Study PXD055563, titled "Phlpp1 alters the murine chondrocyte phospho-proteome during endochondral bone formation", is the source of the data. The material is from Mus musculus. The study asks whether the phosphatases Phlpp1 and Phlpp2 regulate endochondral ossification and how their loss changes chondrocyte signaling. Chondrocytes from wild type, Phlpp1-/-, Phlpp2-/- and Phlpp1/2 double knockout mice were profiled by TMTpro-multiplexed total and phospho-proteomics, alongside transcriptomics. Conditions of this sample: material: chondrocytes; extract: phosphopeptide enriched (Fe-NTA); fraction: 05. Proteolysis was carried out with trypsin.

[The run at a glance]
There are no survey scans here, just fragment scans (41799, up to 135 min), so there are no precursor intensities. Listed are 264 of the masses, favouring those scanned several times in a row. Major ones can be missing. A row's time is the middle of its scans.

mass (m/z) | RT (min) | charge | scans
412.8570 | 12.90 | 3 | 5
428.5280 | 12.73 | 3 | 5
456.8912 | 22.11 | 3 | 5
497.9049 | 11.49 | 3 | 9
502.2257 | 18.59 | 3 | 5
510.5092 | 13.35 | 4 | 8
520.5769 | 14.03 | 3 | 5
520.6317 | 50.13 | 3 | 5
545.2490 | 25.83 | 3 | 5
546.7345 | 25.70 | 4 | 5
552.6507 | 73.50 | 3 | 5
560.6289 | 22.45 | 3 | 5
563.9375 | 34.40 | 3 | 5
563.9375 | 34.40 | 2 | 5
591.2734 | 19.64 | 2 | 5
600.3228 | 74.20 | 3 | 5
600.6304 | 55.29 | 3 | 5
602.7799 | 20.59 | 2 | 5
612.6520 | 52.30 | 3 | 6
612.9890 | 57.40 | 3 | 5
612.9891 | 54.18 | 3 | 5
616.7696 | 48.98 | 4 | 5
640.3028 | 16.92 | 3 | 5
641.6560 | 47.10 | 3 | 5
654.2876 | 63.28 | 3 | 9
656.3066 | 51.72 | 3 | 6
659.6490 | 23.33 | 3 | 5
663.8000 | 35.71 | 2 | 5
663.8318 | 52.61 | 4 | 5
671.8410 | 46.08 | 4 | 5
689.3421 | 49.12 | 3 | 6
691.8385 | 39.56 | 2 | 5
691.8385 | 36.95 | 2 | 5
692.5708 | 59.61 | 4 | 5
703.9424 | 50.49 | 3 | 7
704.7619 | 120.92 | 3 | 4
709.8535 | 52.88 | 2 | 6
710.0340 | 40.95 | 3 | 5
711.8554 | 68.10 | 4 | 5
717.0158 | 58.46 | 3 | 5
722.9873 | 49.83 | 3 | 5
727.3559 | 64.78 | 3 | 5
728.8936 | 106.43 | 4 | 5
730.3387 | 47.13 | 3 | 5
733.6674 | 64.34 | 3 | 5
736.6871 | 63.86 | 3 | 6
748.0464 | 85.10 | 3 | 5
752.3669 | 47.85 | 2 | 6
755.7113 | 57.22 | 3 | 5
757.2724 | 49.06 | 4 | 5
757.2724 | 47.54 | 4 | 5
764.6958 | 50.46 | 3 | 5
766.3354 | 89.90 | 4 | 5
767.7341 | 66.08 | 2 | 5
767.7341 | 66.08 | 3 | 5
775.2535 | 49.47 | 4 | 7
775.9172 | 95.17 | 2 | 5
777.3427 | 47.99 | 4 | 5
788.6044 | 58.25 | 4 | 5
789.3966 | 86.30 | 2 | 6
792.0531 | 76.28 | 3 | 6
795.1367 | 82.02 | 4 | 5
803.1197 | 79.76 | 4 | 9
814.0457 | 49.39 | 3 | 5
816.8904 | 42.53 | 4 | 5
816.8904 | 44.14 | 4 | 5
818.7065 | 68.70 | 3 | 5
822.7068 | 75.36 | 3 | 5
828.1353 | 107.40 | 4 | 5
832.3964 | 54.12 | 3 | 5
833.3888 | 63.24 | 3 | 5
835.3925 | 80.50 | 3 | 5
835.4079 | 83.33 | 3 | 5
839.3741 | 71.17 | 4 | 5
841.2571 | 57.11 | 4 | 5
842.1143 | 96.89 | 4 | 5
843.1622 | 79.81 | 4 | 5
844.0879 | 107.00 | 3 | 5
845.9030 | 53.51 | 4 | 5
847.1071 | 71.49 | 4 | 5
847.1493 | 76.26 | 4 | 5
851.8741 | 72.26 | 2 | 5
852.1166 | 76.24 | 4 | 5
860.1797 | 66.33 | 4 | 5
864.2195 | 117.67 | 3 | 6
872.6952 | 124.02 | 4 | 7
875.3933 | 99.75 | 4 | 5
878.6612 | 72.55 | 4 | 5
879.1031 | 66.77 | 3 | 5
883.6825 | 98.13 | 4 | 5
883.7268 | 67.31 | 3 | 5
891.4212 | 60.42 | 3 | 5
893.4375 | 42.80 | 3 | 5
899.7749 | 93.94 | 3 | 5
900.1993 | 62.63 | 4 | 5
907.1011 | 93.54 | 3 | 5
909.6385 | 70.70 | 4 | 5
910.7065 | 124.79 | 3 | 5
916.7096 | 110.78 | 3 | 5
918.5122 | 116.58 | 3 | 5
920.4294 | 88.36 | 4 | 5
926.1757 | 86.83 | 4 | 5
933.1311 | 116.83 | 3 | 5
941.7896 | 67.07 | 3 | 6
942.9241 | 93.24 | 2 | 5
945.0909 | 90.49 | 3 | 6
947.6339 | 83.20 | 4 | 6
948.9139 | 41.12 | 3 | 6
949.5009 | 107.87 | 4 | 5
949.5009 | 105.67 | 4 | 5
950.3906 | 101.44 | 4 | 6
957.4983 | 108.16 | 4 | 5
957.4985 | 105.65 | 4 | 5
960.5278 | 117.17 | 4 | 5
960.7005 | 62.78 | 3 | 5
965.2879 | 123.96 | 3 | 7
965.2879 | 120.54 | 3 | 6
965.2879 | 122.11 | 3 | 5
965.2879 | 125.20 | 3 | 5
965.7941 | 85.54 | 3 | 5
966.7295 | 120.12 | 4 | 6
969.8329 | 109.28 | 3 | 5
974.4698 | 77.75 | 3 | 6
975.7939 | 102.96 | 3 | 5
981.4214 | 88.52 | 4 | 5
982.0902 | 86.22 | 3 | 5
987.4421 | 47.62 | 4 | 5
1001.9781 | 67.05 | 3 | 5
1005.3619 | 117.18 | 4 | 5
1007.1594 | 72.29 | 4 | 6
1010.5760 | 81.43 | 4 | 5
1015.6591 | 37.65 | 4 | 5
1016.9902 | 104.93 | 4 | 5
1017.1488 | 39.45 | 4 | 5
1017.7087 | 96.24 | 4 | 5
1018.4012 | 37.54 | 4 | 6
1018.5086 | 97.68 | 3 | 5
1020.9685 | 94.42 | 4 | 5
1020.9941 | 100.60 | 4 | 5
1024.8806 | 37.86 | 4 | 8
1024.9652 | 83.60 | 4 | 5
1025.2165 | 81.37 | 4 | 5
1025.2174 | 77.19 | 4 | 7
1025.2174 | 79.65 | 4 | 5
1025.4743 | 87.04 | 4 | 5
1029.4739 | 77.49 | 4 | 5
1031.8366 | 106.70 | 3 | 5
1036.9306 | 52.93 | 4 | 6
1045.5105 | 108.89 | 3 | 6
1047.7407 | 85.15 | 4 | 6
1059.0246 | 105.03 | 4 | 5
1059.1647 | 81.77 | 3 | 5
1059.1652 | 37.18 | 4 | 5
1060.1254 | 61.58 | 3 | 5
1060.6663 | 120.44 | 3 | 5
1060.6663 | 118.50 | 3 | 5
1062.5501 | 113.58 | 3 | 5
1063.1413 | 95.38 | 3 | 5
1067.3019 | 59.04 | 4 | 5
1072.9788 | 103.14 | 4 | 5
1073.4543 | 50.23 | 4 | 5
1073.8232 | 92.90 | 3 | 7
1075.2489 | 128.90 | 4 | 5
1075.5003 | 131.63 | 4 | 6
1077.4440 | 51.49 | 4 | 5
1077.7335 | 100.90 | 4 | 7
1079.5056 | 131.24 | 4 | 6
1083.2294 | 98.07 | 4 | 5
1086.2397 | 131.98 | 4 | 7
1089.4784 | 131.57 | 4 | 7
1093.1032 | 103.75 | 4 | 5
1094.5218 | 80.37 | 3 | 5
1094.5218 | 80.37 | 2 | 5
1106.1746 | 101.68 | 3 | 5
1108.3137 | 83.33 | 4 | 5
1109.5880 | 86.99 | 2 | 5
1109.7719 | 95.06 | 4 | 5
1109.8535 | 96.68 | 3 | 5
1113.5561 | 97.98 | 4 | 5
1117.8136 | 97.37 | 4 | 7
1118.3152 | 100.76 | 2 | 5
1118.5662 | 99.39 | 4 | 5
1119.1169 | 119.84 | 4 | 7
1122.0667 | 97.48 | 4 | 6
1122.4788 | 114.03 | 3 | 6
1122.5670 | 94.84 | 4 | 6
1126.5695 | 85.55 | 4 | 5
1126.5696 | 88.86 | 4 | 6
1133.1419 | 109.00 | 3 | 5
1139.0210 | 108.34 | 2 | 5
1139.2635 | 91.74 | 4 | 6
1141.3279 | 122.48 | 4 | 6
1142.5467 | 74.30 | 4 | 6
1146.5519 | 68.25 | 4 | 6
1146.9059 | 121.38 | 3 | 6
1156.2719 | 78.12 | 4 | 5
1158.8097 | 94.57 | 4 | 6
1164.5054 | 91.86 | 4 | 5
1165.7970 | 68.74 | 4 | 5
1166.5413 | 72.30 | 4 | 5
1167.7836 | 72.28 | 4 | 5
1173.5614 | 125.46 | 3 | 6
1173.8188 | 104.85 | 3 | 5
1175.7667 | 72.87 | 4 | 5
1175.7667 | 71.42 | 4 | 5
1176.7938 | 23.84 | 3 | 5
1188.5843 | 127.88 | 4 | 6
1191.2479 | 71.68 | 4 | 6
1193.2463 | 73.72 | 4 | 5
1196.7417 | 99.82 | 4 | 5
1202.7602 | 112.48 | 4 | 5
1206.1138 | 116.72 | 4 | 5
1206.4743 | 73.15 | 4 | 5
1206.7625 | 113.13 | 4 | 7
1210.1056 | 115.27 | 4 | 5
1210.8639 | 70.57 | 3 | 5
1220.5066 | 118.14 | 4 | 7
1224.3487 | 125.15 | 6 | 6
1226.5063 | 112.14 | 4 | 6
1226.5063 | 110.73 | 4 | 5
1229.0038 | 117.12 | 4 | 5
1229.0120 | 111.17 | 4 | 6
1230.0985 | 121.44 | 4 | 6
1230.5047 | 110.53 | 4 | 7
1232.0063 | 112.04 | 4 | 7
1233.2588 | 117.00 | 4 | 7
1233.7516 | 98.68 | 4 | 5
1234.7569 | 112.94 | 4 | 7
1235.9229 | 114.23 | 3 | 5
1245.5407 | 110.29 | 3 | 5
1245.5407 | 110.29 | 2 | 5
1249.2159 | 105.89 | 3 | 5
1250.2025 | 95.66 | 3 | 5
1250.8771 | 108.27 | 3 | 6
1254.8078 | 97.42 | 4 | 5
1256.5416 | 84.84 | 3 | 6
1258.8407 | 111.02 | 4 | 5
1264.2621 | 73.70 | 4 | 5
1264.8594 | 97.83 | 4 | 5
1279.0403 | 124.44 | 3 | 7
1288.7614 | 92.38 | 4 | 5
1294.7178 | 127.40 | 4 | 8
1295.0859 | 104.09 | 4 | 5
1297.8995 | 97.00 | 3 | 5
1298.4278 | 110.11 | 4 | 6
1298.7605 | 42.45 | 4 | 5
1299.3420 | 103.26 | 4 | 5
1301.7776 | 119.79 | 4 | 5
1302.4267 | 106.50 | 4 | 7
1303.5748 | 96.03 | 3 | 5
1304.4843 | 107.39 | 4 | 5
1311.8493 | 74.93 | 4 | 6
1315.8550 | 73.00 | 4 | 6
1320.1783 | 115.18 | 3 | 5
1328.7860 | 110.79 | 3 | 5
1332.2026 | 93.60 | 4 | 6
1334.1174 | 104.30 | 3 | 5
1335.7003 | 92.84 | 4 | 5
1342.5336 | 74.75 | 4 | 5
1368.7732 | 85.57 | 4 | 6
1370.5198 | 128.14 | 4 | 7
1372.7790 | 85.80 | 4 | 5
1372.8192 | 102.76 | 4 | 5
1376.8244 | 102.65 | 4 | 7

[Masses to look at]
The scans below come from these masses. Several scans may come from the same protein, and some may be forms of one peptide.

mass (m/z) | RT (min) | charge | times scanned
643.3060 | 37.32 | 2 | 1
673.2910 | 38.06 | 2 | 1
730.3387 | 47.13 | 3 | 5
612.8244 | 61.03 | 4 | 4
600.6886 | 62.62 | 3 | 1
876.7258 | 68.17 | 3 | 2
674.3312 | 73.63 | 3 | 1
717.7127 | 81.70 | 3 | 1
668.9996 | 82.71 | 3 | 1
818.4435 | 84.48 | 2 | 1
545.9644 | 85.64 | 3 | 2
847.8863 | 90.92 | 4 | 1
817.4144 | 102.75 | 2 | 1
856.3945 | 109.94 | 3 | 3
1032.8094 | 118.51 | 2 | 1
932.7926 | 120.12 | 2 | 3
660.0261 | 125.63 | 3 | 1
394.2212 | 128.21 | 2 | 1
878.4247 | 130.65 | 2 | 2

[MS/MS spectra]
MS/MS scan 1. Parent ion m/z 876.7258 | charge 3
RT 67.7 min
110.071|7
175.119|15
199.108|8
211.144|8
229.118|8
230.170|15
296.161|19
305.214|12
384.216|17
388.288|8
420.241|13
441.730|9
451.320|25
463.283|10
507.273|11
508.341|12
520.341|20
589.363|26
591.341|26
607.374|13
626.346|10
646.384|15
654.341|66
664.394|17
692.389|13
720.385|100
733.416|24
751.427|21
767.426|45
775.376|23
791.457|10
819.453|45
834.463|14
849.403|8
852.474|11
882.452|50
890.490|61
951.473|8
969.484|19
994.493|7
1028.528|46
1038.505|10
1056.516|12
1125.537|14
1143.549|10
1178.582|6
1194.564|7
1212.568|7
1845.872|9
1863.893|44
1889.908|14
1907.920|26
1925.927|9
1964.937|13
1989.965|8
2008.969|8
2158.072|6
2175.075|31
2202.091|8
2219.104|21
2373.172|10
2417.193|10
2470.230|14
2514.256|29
Marked peaks:
- y1, 451.32
- y5, 849.40
- b1, 420.24
- b2, 507.27
- b3, 654.34
- b4, 767.43
- b5, 882.45
- b6, 969.48
- b7, 1056.52
- b8, 1143.55
- y2-H3PO4, 520.34
- y3-H3PO4, 607.37
- y4-H3PO4, 664.39
- y5-H3PO4, 751.43
- y6-H3PO4, 852.47
- b6-H2O, 951.47
- b7-H2O, 1038.51
- b8-H2O, 1125.54
- b9-H2O, 1212.57
- a3, 626.35
- a7, 1028.53
- intact tag, 305.21
Peptide candidates:
1. [+304.2071]-DSFIDSSSSSSNC[+57.0215]TSGSS[+79.9663]K[+304.2071], probability 0.95
Protein: Ataxin-2 (Atxn2, O70305)

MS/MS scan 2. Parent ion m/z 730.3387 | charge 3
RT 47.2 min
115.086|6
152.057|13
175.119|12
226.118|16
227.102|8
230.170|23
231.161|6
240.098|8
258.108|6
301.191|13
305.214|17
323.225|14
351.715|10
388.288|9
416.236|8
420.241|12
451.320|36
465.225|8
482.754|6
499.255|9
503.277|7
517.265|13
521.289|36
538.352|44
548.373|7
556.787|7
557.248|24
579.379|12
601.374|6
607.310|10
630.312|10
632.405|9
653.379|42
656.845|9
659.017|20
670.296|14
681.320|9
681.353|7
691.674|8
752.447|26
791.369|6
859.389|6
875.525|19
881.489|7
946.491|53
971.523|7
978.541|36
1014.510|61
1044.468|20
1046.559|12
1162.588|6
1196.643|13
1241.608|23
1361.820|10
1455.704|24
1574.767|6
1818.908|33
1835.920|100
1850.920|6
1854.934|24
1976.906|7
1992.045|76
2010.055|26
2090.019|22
Marked peaks:
- y1, 451.32
- y2, 538.35
- y3, 653.38
- y4, 752.45
- y5, 881.49
- y6, 978.54
- b1²⁺, 231.16
- b5²⁺, 465.23
- b6, 1044.47
- y8-H3PO4, 1162.59
- b3-H3PO4, 601.37
- b3-H3PO4²⁺, 301.19
- b4-H3PO4²⁺, 351.72
- b5-H3PO4²⁺, 416.24
- b6-H3PO4, 946.49
- b7-H3PO4²⁺, 557.25
- b9-H3PO4²⁺, 670.30
- intact tag, 305.21
Peptide candidates:
1. [+304.2071]-RAS[+79.9663]TEDS[+79.9663]PEVDSK[+304.2071], probability 0.98
Protein: Transient receptor potential cation channel subfamily M member 7 (Trpm7, Q923J1)

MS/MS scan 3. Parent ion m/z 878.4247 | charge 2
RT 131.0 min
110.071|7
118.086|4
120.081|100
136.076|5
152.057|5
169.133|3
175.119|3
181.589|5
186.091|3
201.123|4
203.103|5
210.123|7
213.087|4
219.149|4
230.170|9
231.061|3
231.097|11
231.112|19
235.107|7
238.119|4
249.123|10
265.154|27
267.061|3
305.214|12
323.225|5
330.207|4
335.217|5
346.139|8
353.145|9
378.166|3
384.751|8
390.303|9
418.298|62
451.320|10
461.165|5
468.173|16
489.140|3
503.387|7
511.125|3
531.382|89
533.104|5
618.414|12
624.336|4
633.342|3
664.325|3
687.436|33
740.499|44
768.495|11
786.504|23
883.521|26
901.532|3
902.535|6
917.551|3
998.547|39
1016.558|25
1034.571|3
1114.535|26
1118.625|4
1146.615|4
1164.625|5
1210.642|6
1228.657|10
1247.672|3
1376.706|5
Marked peaks:
- y1, 118.09
- y2, 265.15
- b1, 418.30
- b2, 531.38
- b3, 618.41
- b7, 1114.54
- b4-H3PO4, 687.44
- b5-H3PO4, 786.50
- b6-H3PO4, 901.53
- b7-H3PO4, 1016.56
- a1, 390.30
- a2, 503.39
- int. IS, 201.12
- int. TE-CO, 203.10
- int. TE-H2O, 213.09
- int. DD, 231.06
- int. TE, 231.10
- int. FT-H2O, 231.11
- int. FT, 249.12
- int. FTE, 378.17
- imm(F), 120.08
- intact tag, 305.21
Peptide candidates:
1. [+304.2071]-LISS[+79.9663]VDDFTEFV, probability 0.98
Protein: Tuberin (Tsc2, Q61037)

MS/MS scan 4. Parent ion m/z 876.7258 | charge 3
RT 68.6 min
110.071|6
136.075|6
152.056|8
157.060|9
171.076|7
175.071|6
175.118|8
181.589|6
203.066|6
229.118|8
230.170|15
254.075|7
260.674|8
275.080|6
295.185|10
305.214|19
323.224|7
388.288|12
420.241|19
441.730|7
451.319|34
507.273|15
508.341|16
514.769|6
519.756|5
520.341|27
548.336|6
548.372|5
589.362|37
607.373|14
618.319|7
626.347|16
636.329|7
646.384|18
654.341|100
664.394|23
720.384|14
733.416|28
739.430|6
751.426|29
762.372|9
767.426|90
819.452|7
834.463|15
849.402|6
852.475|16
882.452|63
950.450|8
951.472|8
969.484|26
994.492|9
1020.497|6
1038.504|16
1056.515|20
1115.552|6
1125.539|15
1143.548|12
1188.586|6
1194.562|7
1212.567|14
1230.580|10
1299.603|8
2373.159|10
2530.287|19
The same precursor as scan 1. The peaks in common include scan 1's b3, b4, b5, b6, b7, b8, y1 and y5.
Marked peaks:
- y1, 451.32
- y2, 618.32
- y4, 762.37
- y5, 849.40
- y6, 950.45
- b1, 420.24
- b2, 507.27
- b3, 654.34
- b4, 767.43
- b5, 882.45
- b6, 969.48
- b7, 1056.52
- b8, 1143.55
- b9, 1230.58
- y2-H3PO4, 520.34
- y2-H3PO4²⁺, 260.67
- y3-H3PO4, 607.37
- y4-H3PO4, 664.39
- y5-H3PO4, 751.43
- y6-H3PO4, 852.48
- b3-H2O, 636.33
- b6-H2O, 951.47
- b7-H2O, 1038.50
- b8-H2O, 1125.54
- b9-H2O, 1212.57
- b10-H2O, 1299.60
- a3, 626.35
- a4, 739.43
- a8, 1115.55
- int. SS-H2O, 157.06
- int. SS, 175.07
- int. DS, 203.07
- int. ID, 229.12
- int. NC[+57.0215], 275.08
- intact tag, 305.21
Peptide candidates:
1. [+304.2071]-DSFIDSSSSSSNC[+57.0215]TSGSS[+79.9663]K[+304.2071], probability 0.99
Protein: Ataxin-2 (Atxn2, O70305)

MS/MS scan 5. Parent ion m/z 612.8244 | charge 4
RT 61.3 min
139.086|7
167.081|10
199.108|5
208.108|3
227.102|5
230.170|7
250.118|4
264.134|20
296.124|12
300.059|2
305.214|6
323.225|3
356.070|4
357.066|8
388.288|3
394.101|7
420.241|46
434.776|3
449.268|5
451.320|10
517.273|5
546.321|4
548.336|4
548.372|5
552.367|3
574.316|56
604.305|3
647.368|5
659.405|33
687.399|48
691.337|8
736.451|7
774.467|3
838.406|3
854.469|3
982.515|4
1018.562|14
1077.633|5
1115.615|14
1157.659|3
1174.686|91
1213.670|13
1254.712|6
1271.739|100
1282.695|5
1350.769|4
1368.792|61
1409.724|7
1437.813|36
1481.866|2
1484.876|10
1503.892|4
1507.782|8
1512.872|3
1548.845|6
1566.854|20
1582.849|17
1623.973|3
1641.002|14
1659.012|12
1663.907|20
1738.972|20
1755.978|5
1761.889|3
Marked peaks:
- y1, 451.32
- y2, 552.37
- y4, 736.45
- y7, 1077.63
- y8, 1174.69
- y9, 1271.74
- y10, 1368.79
- y13, 1761.89
- b1, 420.24
- b3, 574.32
- b4, 687.40
- y8-NH3, 1157.66
- y9-NH3, 1254.71
- y10-H2O, 1350.77
- y11-H3PO4, 1437.81
- y12-H3PO4, 1566.85
- y13-H3PO4, 1663.91
- b7-H3PO4, 982.52
- a3, 546.32
- a4, 659.41
- int. PE-CO, 199.11
- int. PE, 227.10
- int. PES[+79.9663], 394.10
- intact tag, 305.21
Peptide candidates:
1. [+304.2071]-DPGLPES[+79.9663]PPPGQRPSTK[+304.2071], probability 0.99
Protein: Pro-interleukin-16 (Il16, O54824)

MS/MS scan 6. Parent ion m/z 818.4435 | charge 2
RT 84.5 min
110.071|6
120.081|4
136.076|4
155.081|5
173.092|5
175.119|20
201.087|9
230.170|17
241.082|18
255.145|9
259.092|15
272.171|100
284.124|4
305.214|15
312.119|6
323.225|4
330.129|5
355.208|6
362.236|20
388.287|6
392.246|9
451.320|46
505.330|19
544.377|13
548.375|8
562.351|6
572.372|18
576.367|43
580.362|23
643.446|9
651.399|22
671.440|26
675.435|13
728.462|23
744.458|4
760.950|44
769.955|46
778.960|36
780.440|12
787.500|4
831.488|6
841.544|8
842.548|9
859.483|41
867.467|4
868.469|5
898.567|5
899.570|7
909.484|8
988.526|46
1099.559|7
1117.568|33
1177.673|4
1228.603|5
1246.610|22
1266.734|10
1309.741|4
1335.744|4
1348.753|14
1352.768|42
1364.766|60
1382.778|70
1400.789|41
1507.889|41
Marked peaks:
- y1, 175.12
- y2, 272.17
- b1, 362.24
- b3, 572.37
- b4, 671.44
- b5, 728.46
- b6, 841.54
- b7, 898.57
- y2-NH3, 255.15
- y3-H3PO4, 355.21
- y9-H3PO4, 867.47
- b11-H3PO4, 1266.73
- a3, 544.38
- a4, 643.45
- intact tag, 305.21
Peptide candidates:
1. [+304.2071]-GPLVGIGPTST[+79.9663]PR, probability 0.90
2. [+304.2071]-GPLVGIGPTS[+79.9663]TPR, probability 0.05
Positional isomers that this scan does not fully resolve.
Protein: Nuclear pore complex protein Nup133 (Nup133, Q8R0G9)

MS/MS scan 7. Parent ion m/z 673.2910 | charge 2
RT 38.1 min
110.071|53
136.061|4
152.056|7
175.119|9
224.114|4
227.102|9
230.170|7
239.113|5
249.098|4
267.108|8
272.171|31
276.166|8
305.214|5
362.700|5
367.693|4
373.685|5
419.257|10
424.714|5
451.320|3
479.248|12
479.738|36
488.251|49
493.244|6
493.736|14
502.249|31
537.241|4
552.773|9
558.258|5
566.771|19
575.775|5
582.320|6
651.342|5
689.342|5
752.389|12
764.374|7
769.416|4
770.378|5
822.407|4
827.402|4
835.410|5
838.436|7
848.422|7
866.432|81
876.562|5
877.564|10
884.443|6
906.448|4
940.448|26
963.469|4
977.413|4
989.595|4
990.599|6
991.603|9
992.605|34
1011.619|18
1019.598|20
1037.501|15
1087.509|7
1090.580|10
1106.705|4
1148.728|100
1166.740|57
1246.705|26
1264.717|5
Marked peaks:
- b1, 419.26
- b2, 582.32
- y2-H2O, 227.10
- b3-H3PO4, 651.34
- b4-H3PO4, 752.39
- b5-H3PO4, 866.43
- b6-H3PO4²⁺, 502.25
- b7-H3PO4²⁺, 566.77
- imm(H), 110.07
- intact tag, 305.21
Peptide candidates:
1. [+304.2071]-NYS[+79.9663]TNHEP, probability 0.55
2. [+304.2071]-NYST[+79.9663]NHEP, probability 0.40
Positional isomers that this scan does not fully resolve.
Protein: Phospholipid phosphatase 1 (Plpp1, Q61469)

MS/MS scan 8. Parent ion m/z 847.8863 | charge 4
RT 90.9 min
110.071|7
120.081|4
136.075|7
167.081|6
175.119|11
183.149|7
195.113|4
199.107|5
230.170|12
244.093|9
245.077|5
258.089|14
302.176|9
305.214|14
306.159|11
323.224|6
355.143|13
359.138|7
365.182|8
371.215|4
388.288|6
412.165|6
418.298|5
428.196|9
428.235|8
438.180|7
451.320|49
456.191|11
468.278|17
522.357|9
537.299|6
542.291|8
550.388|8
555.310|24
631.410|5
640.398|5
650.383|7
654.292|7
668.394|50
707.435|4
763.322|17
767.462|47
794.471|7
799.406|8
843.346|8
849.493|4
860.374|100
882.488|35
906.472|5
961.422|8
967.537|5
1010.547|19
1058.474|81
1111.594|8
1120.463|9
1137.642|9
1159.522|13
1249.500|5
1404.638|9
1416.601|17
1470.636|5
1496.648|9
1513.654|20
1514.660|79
Marked peaks:
- y1, 175.12
- y2, 306.16
- y6, 763.32
- y7, 860.37
- y8, 961.42
- y9, 1058.47
- y10, 1159.52
- y12, 1416.60
- y13, 1513.65
- b1, 468.28
- b2, 555.31
- b3, 668.39
- b4, 767.46
- b5, 882.49
- b6, 1010.55
- b7, 1111.59
- y7-NH3, 843.35
- b2-H2O, 537.30
- b3-H2O, 650.38
- a3, 640.40
- int. PP, 195.11
- int. TP, 199.11
- int. DQ, 244.09
- int. PC[+57.0215], 258.09
- int. PPC[+57.0215], 355.14
- int. PC[+57.0215]T, 359.14
- int. PPC[+57.0215]T, 456.19
- int. PPC[+57.0215]TPT, 654.29
- imm(Y), 136.08
- intact tag, 305.21
Peptide candidates:
1. [+304.2071]-YSLVDQTSGDQS[+79.9663]PLPPC[+57.0215]TPTPPC[+57.0215]AEMR, probability 0.75
2. [+304.2071]-YSLVDQTS[+79.9663]GDQSPLPPC[+57.0215]TPTPPC[+57.0215]AEMR, probability 0.25
Positional isomers that this scan does not fully resolve.
Protein: Tyrosine-protein phosphatase non-receptor type 11 (Ptpn11, P35235)

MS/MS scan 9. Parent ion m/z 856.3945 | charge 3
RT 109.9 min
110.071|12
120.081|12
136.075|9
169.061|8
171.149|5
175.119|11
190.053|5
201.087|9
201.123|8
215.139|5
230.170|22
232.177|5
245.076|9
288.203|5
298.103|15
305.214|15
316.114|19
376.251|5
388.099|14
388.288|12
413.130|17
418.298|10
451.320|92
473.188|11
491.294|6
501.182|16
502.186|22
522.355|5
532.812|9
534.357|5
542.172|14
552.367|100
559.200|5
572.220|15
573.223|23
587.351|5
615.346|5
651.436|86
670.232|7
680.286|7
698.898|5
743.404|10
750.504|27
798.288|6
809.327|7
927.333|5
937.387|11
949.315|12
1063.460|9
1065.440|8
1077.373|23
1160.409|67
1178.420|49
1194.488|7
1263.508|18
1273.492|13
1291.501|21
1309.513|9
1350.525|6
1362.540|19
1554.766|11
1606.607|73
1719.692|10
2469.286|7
Marked peaks: none
Peptide candidates: not identified

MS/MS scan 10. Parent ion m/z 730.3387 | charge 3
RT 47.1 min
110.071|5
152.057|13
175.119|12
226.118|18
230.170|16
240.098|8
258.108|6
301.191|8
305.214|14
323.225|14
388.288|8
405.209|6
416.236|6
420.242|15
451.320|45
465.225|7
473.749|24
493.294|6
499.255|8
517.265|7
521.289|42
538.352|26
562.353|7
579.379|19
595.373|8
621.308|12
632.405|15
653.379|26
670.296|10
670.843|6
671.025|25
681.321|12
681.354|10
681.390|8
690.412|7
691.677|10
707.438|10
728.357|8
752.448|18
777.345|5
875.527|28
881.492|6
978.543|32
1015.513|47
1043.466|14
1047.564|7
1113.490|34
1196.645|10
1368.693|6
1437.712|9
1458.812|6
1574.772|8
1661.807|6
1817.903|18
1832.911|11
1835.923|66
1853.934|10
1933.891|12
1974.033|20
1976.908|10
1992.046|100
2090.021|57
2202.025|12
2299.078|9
Same precursor as scan 2 and at about the same time. The peaks in common include scan 2's b5²⁺, y1, y2, y3, y4, y5 and y6.
Marked peaks:
- y1, 451.32
- y2, 538.35
- y3, 653.38
- y4, 752.45
- y5, 881.49
- y6, 978.54
- b5²⁺, 465.23
- y7-H3PO4, 1047.56
- b3-H3PO4²⁺, 301.19
- b5-H3PO4²⁺, 416.24
- b6-H3PO4²⁺, 473.75
- b7-H3PO4, 1113.49
- b9-H3PO4²⁺, 670.30
- b11-H3PO4²⁺, 777.35
- intact tag, 305.21
Peptide candidates:
1. [+304.2071]-RAS[+79.9663]TEDS[+79.9663]PEVDSK[+304.2071], probability 0.95
Protein: Transient receptor potential cation channel subfamily M member 7 (Trpm7, Q923J1)

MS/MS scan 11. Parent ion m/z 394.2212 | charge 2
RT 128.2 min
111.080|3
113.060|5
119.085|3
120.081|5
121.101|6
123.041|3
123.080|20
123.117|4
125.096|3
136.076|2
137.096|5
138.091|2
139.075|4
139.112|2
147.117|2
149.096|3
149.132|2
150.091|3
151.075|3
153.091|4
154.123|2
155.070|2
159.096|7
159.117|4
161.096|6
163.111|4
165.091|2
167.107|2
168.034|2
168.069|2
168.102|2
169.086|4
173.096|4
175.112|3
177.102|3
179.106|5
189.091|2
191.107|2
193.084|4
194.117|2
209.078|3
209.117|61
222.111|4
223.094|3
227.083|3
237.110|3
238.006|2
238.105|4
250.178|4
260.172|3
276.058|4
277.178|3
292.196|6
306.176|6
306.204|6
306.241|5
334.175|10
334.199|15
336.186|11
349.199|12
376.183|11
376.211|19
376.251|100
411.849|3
Marked peaks: none
Peptide candidates: none found

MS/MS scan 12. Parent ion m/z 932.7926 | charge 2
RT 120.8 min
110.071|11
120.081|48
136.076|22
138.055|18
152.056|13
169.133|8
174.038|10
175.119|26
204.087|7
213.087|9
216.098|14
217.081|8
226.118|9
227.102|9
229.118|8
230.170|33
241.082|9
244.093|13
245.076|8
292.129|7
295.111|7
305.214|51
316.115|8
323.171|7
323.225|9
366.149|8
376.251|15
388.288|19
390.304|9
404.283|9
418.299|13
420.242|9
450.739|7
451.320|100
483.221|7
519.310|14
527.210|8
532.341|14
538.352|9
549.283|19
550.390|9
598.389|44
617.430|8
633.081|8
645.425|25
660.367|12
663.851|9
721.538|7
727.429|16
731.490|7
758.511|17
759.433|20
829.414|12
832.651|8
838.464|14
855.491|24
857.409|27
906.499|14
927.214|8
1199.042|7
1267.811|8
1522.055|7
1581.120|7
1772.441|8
Marked peaks: none
Peptide candidates: not identified

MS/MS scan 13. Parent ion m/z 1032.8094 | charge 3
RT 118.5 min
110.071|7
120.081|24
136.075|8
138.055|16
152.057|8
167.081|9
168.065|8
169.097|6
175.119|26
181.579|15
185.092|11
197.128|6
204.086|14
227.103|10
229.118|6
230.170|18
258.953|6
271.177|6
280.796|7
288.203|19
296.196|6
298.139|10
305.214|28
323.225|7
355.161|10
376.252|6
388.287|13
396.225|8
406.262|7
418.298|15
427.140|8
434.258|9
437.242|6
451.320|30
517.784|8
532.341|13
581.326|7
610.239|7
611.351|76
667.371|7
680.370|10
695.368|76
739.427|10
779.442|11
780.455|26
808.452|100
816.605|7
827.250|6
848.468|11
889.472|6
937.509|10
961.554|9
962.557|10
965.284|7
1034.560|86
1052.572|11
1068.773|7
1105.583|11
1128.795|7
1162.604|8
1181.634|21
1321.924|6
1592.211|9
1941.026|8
Marked peaks:
- y1, 175.12
- y2, 288.20
- y5, 611.35
- b1, 434.26
- b2, 581.33
- b3, 695.37
- b4, 808.45
- b7, 1105.58
- b8, 1162.60
- y2-NH3, 271.18
- y6-H3PO4, 680.37
- y7-H3PO4, 779.44
- y9-H3PO4, 937.51
- y10-H3PO4²⁺, 517.78
- y11-H3PO4, 1181.63
- a1, 406.26
- a3, 667.37
- a4, 780.46
- int. PS-H2O, 167.08
- int. PS, 185.09
- int. PE, 227.10
- int. PEA, 298.14
- int. PEAG, 355.16
- int. PPEL, 437.24
- imm(F), 120.08
- intact tag, 305.21
Peptide candidates:
1. [+304.2071]-EFNIPEAGSS[+79.9663]C[+57.0215]GALFPSAVS[+79.9663]PPELR, probability 0.50
2. [+304.2071]-EFNIPEAGS[+79.9663]SC[+57.0215]GALFPSAVS[+79.9663]PPELR, probability 0.45
Positional isomers that this scan does not fully resolve.
Protein: Transient receptor potential cation channel subfamily M member 7 (Trpm7, Q923J1)

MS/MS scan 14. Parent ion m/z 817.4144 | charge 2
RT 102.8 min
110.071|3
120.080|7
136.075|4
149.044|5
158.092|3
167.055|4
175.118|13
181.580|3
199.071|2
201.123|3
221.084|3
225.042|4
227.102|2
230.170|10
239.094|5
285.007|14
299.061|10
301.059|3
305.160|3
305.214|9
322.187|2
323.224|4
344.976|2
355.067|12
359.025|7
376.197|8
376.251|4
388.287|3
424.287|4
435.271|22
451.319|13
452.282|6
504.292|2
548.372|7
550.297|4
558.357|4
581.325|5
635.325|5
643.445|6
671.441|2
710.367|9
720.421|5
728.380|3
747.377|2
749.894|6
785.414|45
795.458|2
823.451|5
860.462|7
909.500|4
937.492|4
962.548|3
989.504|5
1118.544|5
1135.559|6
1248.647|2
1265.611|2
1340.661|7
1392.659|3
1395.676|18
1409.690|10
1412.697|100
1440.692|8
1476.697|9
Marked peaks:
- y1, 175.12
- y2, 322.19
- y3, 435.27
- y4, 550.30
- b1, 452.28
- b2, 581.33
- b3, 710.37
- b4, 823.45
- b5, 937.49
- y1-NH3, 158.09
- y2-NH3, 305.16
- y6-CH4SO, 747.38
- y7-CH4SO, 860.46
- y8-CH4SO, 989.50
- y9-CH4SO, 1118.54
- b7-CH4SO, 1135.56
- b8-CH4SO, 1248.65
- a1, 424.29
- a4, 795.46
- a5, 909.50
- p-CH4SO²⁺, 785.41
- imm(F), 120.08
- intact tag, 305.21
Peptide candidates:
1. [+304.2071]-FEELNM[+15.9949]DLFR, probability 0.99
Protein: Endoplasmic reticulum chaperone BiP (Hspa5, P20029)

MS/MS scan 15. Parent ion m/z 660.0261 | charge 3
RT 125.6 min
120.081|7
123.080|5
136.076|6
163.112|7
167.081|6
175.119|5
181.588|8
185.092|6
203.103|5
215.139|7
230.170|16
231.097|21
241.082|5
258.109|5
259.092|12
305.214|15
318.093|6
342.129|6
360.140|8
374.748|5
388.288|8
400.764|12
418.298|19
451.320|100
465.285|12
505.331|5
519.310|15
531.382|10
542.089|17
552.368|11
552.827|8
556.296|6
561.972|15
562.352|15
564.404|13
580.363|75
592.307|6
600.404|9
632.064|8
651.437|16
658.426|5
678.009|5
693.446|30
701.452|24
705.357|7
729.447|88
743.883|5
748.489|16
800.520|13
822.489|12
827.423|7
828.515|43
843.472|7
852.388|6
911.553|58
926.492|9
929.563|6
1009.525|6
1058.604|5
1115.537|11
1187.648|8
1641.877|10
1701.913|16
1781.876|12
Marked peaks:
- y1, 451.32
- y2, 580.36
- y3, 693.45
- y4, 822.49
- b1, 418.30
- b2, 531.38
- b4, 827.42
- b5, 926.49
- y2-H2O, 562.35
- b3-H3PO4, 600.40
- b4-H3PO4, 729.45
- b5-H3PO4, 828.52
- b6-H3PO4, 929.56
- b6-H2O, 1009.53
- b7-H3PO4, 1058.60
- b8-H3PO4, 1187.65
- int. TE-CO, 203.10
- int. TE, 231.10
- int. EE-H2O, 241.08
- int. EE, 259.09
- int. TEE-H2O, 342.13
- int. TEE, 360.14
- intact tag, 305.21
Peptide candidates:
1. [+304.2071]-LLS[+79.9663]EVTEELEK[+304.2071], probability 0.99
Protein: Intraflagellar transport protein 57 homolog (Ift57, Q8BXG3)

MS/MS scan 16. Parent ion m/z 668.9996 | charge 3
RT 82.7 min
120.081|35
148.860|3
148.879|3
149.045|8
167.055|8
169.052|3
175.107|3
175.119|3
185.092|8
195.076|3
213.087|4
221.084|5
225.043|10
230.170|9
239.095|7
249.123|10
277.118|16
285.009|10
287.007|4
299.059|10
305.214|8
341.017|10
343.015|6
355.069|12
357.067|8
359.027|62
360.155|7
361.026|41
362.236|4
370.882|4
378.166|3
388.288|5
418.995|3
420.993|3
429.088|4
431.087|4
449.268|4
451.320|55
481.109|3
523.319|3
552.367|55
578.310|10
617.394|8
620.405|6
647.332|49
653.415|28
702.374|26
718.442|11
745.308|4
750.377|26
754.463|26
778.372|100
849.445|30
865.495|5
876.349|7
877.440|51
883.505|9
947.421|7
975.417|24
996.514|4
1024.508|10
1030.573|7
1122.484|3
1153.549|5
Marked peaks:
- y1, 451.32
- y2, 552.37
- y3, 653.42
- y4, 754.46
- y5, 883.51
- y6, 1030.57
- b1, 362.24
- b2, 449.27
- b3, 578.31
- b4, 745.31
- b5, 876.35
- b6, 975.42
- b7, 1122.48
- y5-H2O, 865.50
- b4-H3PO4, 647.33
- b5-H3PO4, 778.37
- b6-H3PO4, 877.44
- b7-H3PO4, 1024.51
- b8-H3PO4, 1153.55
- a6, 947.42
- int. FE-CO, 249.12
- int. FE, 277.12
- int. FET-H2O, 360.16
- int. FET, 378.17
- imm(F), 120.08
- intact tag, 305.21
Peptide candidates:
1. [+304.2071]-GSES[+79.9663]MVFETTTK[+304.2071], probability 0.99
Protein: Nuclear pore complex protein Nup133 (Nup133, Q8R0G9)

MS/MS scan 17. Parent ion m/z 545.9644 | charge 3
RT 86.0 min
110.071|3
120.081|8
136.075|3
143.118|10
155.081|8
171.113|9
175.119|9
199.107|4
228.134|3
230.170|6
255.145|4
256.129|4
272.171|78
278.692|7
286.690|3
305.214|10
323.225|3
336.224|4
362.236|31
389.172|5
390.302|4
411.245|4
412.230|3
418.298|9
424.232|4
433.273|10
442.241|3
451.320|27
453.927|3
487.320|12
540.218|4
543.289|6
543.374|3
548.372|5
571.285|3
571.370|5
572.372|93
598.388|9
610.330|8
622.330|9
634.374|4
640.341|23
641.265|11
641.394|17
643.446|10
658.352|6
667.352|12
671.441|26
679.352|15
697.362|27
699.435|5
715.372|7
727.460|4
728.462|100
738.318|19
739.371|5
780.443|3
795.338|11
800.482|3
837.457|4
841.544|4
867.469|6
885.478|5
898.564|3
The same neutral mass as scan 6, in a different charge state, but 2 min later. Recurring here: scan 6's b1, b3, b4, b5, b6, b7, y1 and y2.
Marked peaks:
- y1, 175.12
- y2, 272.17
- y4, 540.22
- y5, 641.27
- y6, 738.32
- y7, 795.34
- b1, 362.24
- b3, 572.37
- b4, 671.44
- b5, 728.46
- b6, 841.54
- b7, 898.56
- y2-NH3, 255.15
- y4-H3PO4, 442.24
- y5-H3PO4, 543.29
- y6-H3PO4, 640.34
- y7-H3PO4, 697.36
- y7-H2O²⁺, 389.17
- y9-H3PO4, 867.47
- a4, 643.45
- int. GI-CO, 143.12
- int. GP, 155.08
- int. GI, 171.11
- int. PT, 199.11
- int. GIG, 228.13
- int. GPT, 256.13
- intact tag, 305.21
Peptide candidates:
1. [+304.2071]-GPLVGIGPTST[+79.9663]PR, probability 0.85
2. [+304.2071]-GPLVGIGPTS[+79.9663]TPR, probability 0.10
Positional isomers that this scan does not fully resolve.
Protein: Nuclear pore complex protein Nup133 (Nup133, Q8R0G9)

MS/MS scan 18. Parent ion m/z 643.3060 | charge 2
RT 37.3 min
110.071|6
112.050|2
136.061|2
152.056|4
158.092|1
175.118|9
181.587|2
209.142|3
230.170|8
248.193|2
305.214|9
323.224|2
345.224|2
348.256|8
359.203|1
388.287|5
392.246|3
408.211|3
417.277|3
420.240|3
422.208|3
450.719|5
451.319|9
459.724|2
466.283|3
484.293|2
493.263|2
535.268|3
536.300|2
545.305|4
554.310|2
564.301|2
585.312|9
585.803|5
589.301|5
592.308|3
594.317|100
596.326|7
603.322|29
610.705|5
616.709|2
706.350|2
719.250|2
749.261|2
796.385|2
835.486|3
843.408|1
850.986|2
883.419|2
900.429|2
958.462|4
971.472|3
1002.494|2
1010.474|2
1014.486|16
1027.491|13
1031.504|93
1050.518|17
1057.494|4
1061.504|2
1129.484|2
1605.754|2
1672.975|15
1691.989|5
Marked peaks:
- y1, 175.12
- y3, 345.22
- y6, 596.33
- b1, 392.25
- y1-NH3, 158.09
- y8-H3PO4, 796.39
- b3-H3PO4, 592.31
- b5-H3PO4, 706.35
- b6-H3PO4, 843.41
- b6-H3PO4²⁺, 422.21
- b7-H3PO4, 900.43
- b7-H3PO4²⁺, 450.72
- p-H3PO4²⁺, 594.32
- imm(H), 110.07
- intact tag, 305.21
Peptide candidates:
1. [+304.2071]-SMS[+79.9663]GGHGLR, probability 0.95
Protein: Tuberin (Tsc2, Q61037)

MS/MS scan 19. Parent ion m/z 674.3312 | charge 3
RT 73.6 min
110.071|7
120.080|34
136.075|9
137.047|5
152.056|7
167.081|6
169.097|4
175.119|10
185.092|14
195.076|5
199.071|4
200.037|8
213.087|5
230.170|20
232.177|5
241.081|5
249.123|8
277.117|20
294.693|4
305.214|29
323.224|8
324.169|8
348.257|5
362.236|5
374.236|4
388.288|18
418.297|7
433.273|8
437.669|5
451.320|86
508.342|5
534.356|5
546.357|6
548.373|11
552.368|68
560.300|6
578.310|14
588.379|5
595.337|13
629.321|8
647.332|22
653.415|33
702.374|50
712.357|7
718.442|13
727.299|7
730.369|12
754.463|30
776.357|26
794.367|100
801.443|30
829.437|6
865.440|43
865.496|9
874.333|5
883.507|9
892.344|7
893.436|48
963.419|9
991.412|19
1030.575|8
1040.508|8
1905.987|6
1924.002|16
Compared with scan 16, the neutral mass is about 15.99 Da heavier. Recurring here: that scan's b1, b3, y1, y2, y3, y4, y5 and y6. Moved by the same mass: that scan's b5 to 892.34, b6 to 991.41.
Marked peaks:
- y1, 451.32
- y2, 552.37
- y3, 653.42
- y4, 754.46
- y5, 883.51
- y6, 1030.58
- b1, 362.24
- b3, 578.31
- b5, 892.34
- b6, 991.41
- y2-H2O, 534.36
- y5-H2O, 865.50
- b3-H2O, 560.30
- b4-H3PO4, 647.33
- b4-H2O, 727.30
- b5-H3PO4, 794.37
- b5-H2O, 874.33
- b6-H3PO4, 893.44
- b7-H3PO4, 1040.51
- a6, 963.42
- int. FE-CO, 249.12
- int. FE, 277.12
- imm(F), 120.08
- intact tag, 305.21
Peptide candidates:
1. [+304.2071]-GSES[+79.9663]M[+15.9949]VFETTTK[+304.2071], probability 0.55
2. [+304.2071]-GS[+79.9663]ESM[+15.9949]VFETTTK[+304.2071], probability 0.45
Positional isomers that this scan does not fully resolve.
Protein: Nuclear pore complex protein Nup133 (Nup133, Q8R0G9)

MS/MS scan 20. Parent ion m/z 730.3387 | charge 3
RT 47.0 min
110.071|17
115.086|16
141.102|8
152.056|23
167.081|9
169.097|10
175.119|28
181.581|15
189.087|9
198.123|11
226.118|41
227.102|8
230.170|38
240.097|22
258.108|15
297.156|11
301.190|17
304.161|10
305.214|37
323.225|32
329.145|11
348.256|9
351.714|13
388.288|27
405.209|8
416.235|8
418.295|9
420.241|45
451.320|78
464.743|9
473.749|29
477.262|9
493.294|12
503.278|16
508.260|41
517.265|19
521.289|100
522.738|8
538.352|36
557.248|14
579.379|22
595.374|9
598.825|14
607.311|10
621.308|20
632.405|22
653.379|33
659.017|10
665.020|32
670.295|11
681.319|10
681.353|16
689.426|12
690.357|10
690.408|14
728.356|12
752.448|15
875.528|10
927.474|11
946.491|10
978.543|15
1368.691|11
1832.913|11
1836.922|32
Same precursor as scan 2 and at about the same time. The peaks in common include that scan's y1, y2, y3, y4 and y6.
Marked peaks:
- y1, 451.32
- y2, 538.35
- y3, 653.38
- y4, 752.45
- y6, 978.54
- b6²⁺, 522.74
- b3-H3PO4²⁺, 301.19
- b4-H3PO4²⁺, 351.71
- b5-H3PO4²⁺, 416.24
- b6-H3PO4, 946.49
- b6-H3PO4²⁺, 473.75
- b7-H3PO4²⁺, 557.25
- b9-H3PO4²⁺, 670.30
- intact tag, 305.21
Peptide candidates:
1. [+304.2071]-RAS[+79.9663]TEDS[+79.9663]PEVDSK[+304.2071], probability 0.90
2. [+304.2071]-RAST[+79.9663]EDS[+79.9663]PEVDSK[+304.2071], probability 0.05
Positional isomers that this scan does not fully resolve.
Protein: Transient receptor potential cation channel subfamily M member 7 (Trpm7, Q923J1)

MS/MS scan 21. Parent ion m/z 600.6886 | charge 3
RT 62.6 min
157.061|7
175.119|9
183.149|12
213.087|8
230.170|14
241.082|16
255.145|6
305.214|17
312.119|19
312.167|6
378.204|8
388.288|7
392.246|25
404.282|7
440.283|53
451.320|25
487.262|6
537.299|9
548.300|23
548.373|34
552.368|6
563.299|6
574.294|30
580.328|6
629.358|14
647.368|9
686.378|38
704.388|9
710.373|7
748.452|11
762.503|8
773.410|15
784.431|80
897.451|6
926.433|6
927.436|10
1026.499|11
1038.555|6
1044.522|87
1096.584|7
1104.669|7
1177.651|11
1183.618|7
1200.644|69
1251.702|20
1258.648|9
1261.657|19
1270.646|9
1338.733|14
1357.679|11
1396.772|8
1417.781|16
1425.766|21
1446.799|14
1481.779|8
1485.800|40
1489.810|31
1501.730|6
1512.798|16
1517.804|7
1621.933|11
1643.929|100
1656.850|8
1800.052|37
Marked peaks:
- y1, 451.32
- y2, 552.37
- y4, 762.50
- y7, 1104.67
- y9, 1396.77
- b1, 404.28
- b6, 1038.56
- p, 1800.05
- intact tag, 305.21
Peptide candidates:
1. [+304.2071]-VYEGERPLTK[+304.2071], probability 0.90
Protein: Endoplasmic reticulum chaperone BiP (Hspa5, P20029)

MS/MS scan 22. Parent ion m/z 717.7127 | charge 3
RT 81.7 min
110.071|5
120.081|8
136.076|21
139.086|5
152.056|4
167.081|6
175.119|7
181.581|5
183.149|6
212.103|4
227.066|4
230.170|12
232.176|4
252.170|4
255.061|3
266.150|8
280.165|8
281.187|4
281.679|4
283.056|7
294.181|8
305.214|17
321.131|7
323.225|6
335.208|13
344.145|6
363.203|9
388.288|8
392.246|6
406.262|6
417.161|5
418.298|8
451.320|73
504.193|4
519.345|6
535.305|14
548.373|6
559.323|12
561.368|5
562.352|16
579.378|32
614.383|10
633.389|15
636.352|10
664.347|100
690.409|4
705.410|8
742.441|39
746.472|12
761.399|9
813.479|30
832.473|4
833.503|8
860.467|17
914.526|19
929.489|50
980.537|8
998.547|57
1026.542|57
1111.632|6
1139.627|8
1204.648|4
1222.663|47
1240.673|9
Marked peaks:
- y1, 451.32
- y2, 579.38
- y3, 742.44
- y4, 813.48
- y5, 914.53
- b1, 406.26
- b2, 535.31
- b3, 664.35
- b4, 761.40
- b5, 860.47
- y2-H2O, 561.37
- y2-NH3, 562.35
- y2-NH3²⁺, 281.68
- b6-H3PO4, 929.49
- b7-H3PO4, 1026.54
- b8-H3PO4, 1139.63
- b9-H3PO4, 1240.67
- a3, 636.35
- a5, 832.47
- imm(Y), 136.08
- intact tag, 305.21
Peptide candidates:
1. [+304.2071]-TEEPVS[+79.9663]PLTAYQK[+304.2071], probability 0.99
Protein: 480-kDa ankyrinG (Ank3, W6PPR4)

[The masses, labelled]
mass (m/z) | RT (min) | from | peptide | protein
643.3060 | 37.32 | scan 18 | [+304.2071]-SMS[+79.9663]GGHGLR | Tsc2
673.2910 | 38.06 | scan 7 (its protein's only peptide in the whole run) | [+304.2071]-NYS[+79.9663]TNHEP (site uncertain) | Plpp1 (rests on one peptide)
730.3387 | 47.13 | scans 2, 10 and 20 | [+304.2071]-RAS[+79.9663]TEDS[+79.9663]PEVDSK[+304.2071] | Trpm7
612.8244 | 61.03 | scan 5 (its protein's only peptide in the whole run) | [+304.2071]-DPGLPES[+79.9663]PPPGQRPSTK[+304.2071] | Il16 (rests on one peptide)
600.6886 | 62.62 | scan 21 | [+304.2071]-VYEGERPLTK[+304.2071] | Hspa5
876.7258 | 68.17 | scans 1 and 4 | [+304.2071]-DSFIDSSSSSSNC[+57.0215]TSGSS[+79.9663]K[+304.2071] | Atxn2
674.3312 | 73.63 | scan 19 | [+304.2071]-GSES[+79.9663]M[+15.9949]VFETTTK[+304.2071] (site uncertain) | Nup133
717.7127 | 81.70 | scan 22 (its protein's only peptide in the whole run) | [+304.2071]-TEEPVS[+79.9663]PLTAYQK[+304.2071] | Ank3 (rests on one peptide)
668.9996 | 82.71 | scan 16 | [+304.2071]-GSES[+79.9663]MVFETTTK[+304.2071] | Nup133
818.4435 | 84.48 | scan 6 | [+304.2071]-GPLVGIGPTST[+79.9663]PR (site uncertain) | Nup133
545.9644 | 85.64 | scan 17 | [+304.2071]-GPLVGIGPTST[+79.9663]PR (site uncertain) | Nup133
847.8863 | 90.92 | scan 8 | [+304.2071]-YSLVDQTSGDQS[+79.9663]PLPPC[+57.0215]TPTPPC[+57.0215]AEMR (site uncertain) | Ptpn11
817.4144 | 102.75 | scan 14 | [+304.2071]-FEELNM[+15.9949]DLFR | Hspa5
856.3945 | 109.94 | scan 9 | unknown | -
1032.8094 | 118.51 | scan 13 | [+304.2071]-EFNIPEAGSS[+79.9663]C[+57.0215]GALFPSAVS[+79.9663]PPELR (site uncertain) | Trpm7
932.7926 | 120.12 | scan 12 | unknown | -
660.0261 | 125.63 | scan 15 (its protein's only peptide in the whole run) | [+304.2071]-LLS[+79.9663]EVTEELEK[+304.2071] | Ift57 (rests on one peptide)
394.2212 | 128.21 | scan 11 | unknown | -
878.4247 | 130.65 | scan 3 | [+304.2071]-LISS[+79.9663]VDDFTEFV | Tsc2

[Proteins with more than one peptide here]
- Scans 2, 10, 13 and 20: 2 peptides of Transient receptor potential cation channel subfamily M member 7 (Trpm7, Q923J1). These scans cover residues 1341-1365 and 1500-1512 of its 1863 residues.
- Scans 3 and 18: 2 peptides of Tuberin (Tsc2, Q61037). These scans cover residues 1130-1138 and 1803-1814 of its 1814 residues.
- Scans 6, 16, 17 and 19: 2 peptides of Nuclear pore complex protein Nup133 (Nup133, Q8R0G9). These scans cover residues 18-30 and 497-508 of its 1155 residues.
- Scans 14 and 21: 2 peptides of Endoplasmic reticulum chaperone BiP (Hspa5, P20029). These scans cover residues 328-337 and 466-475 of its 655 residues.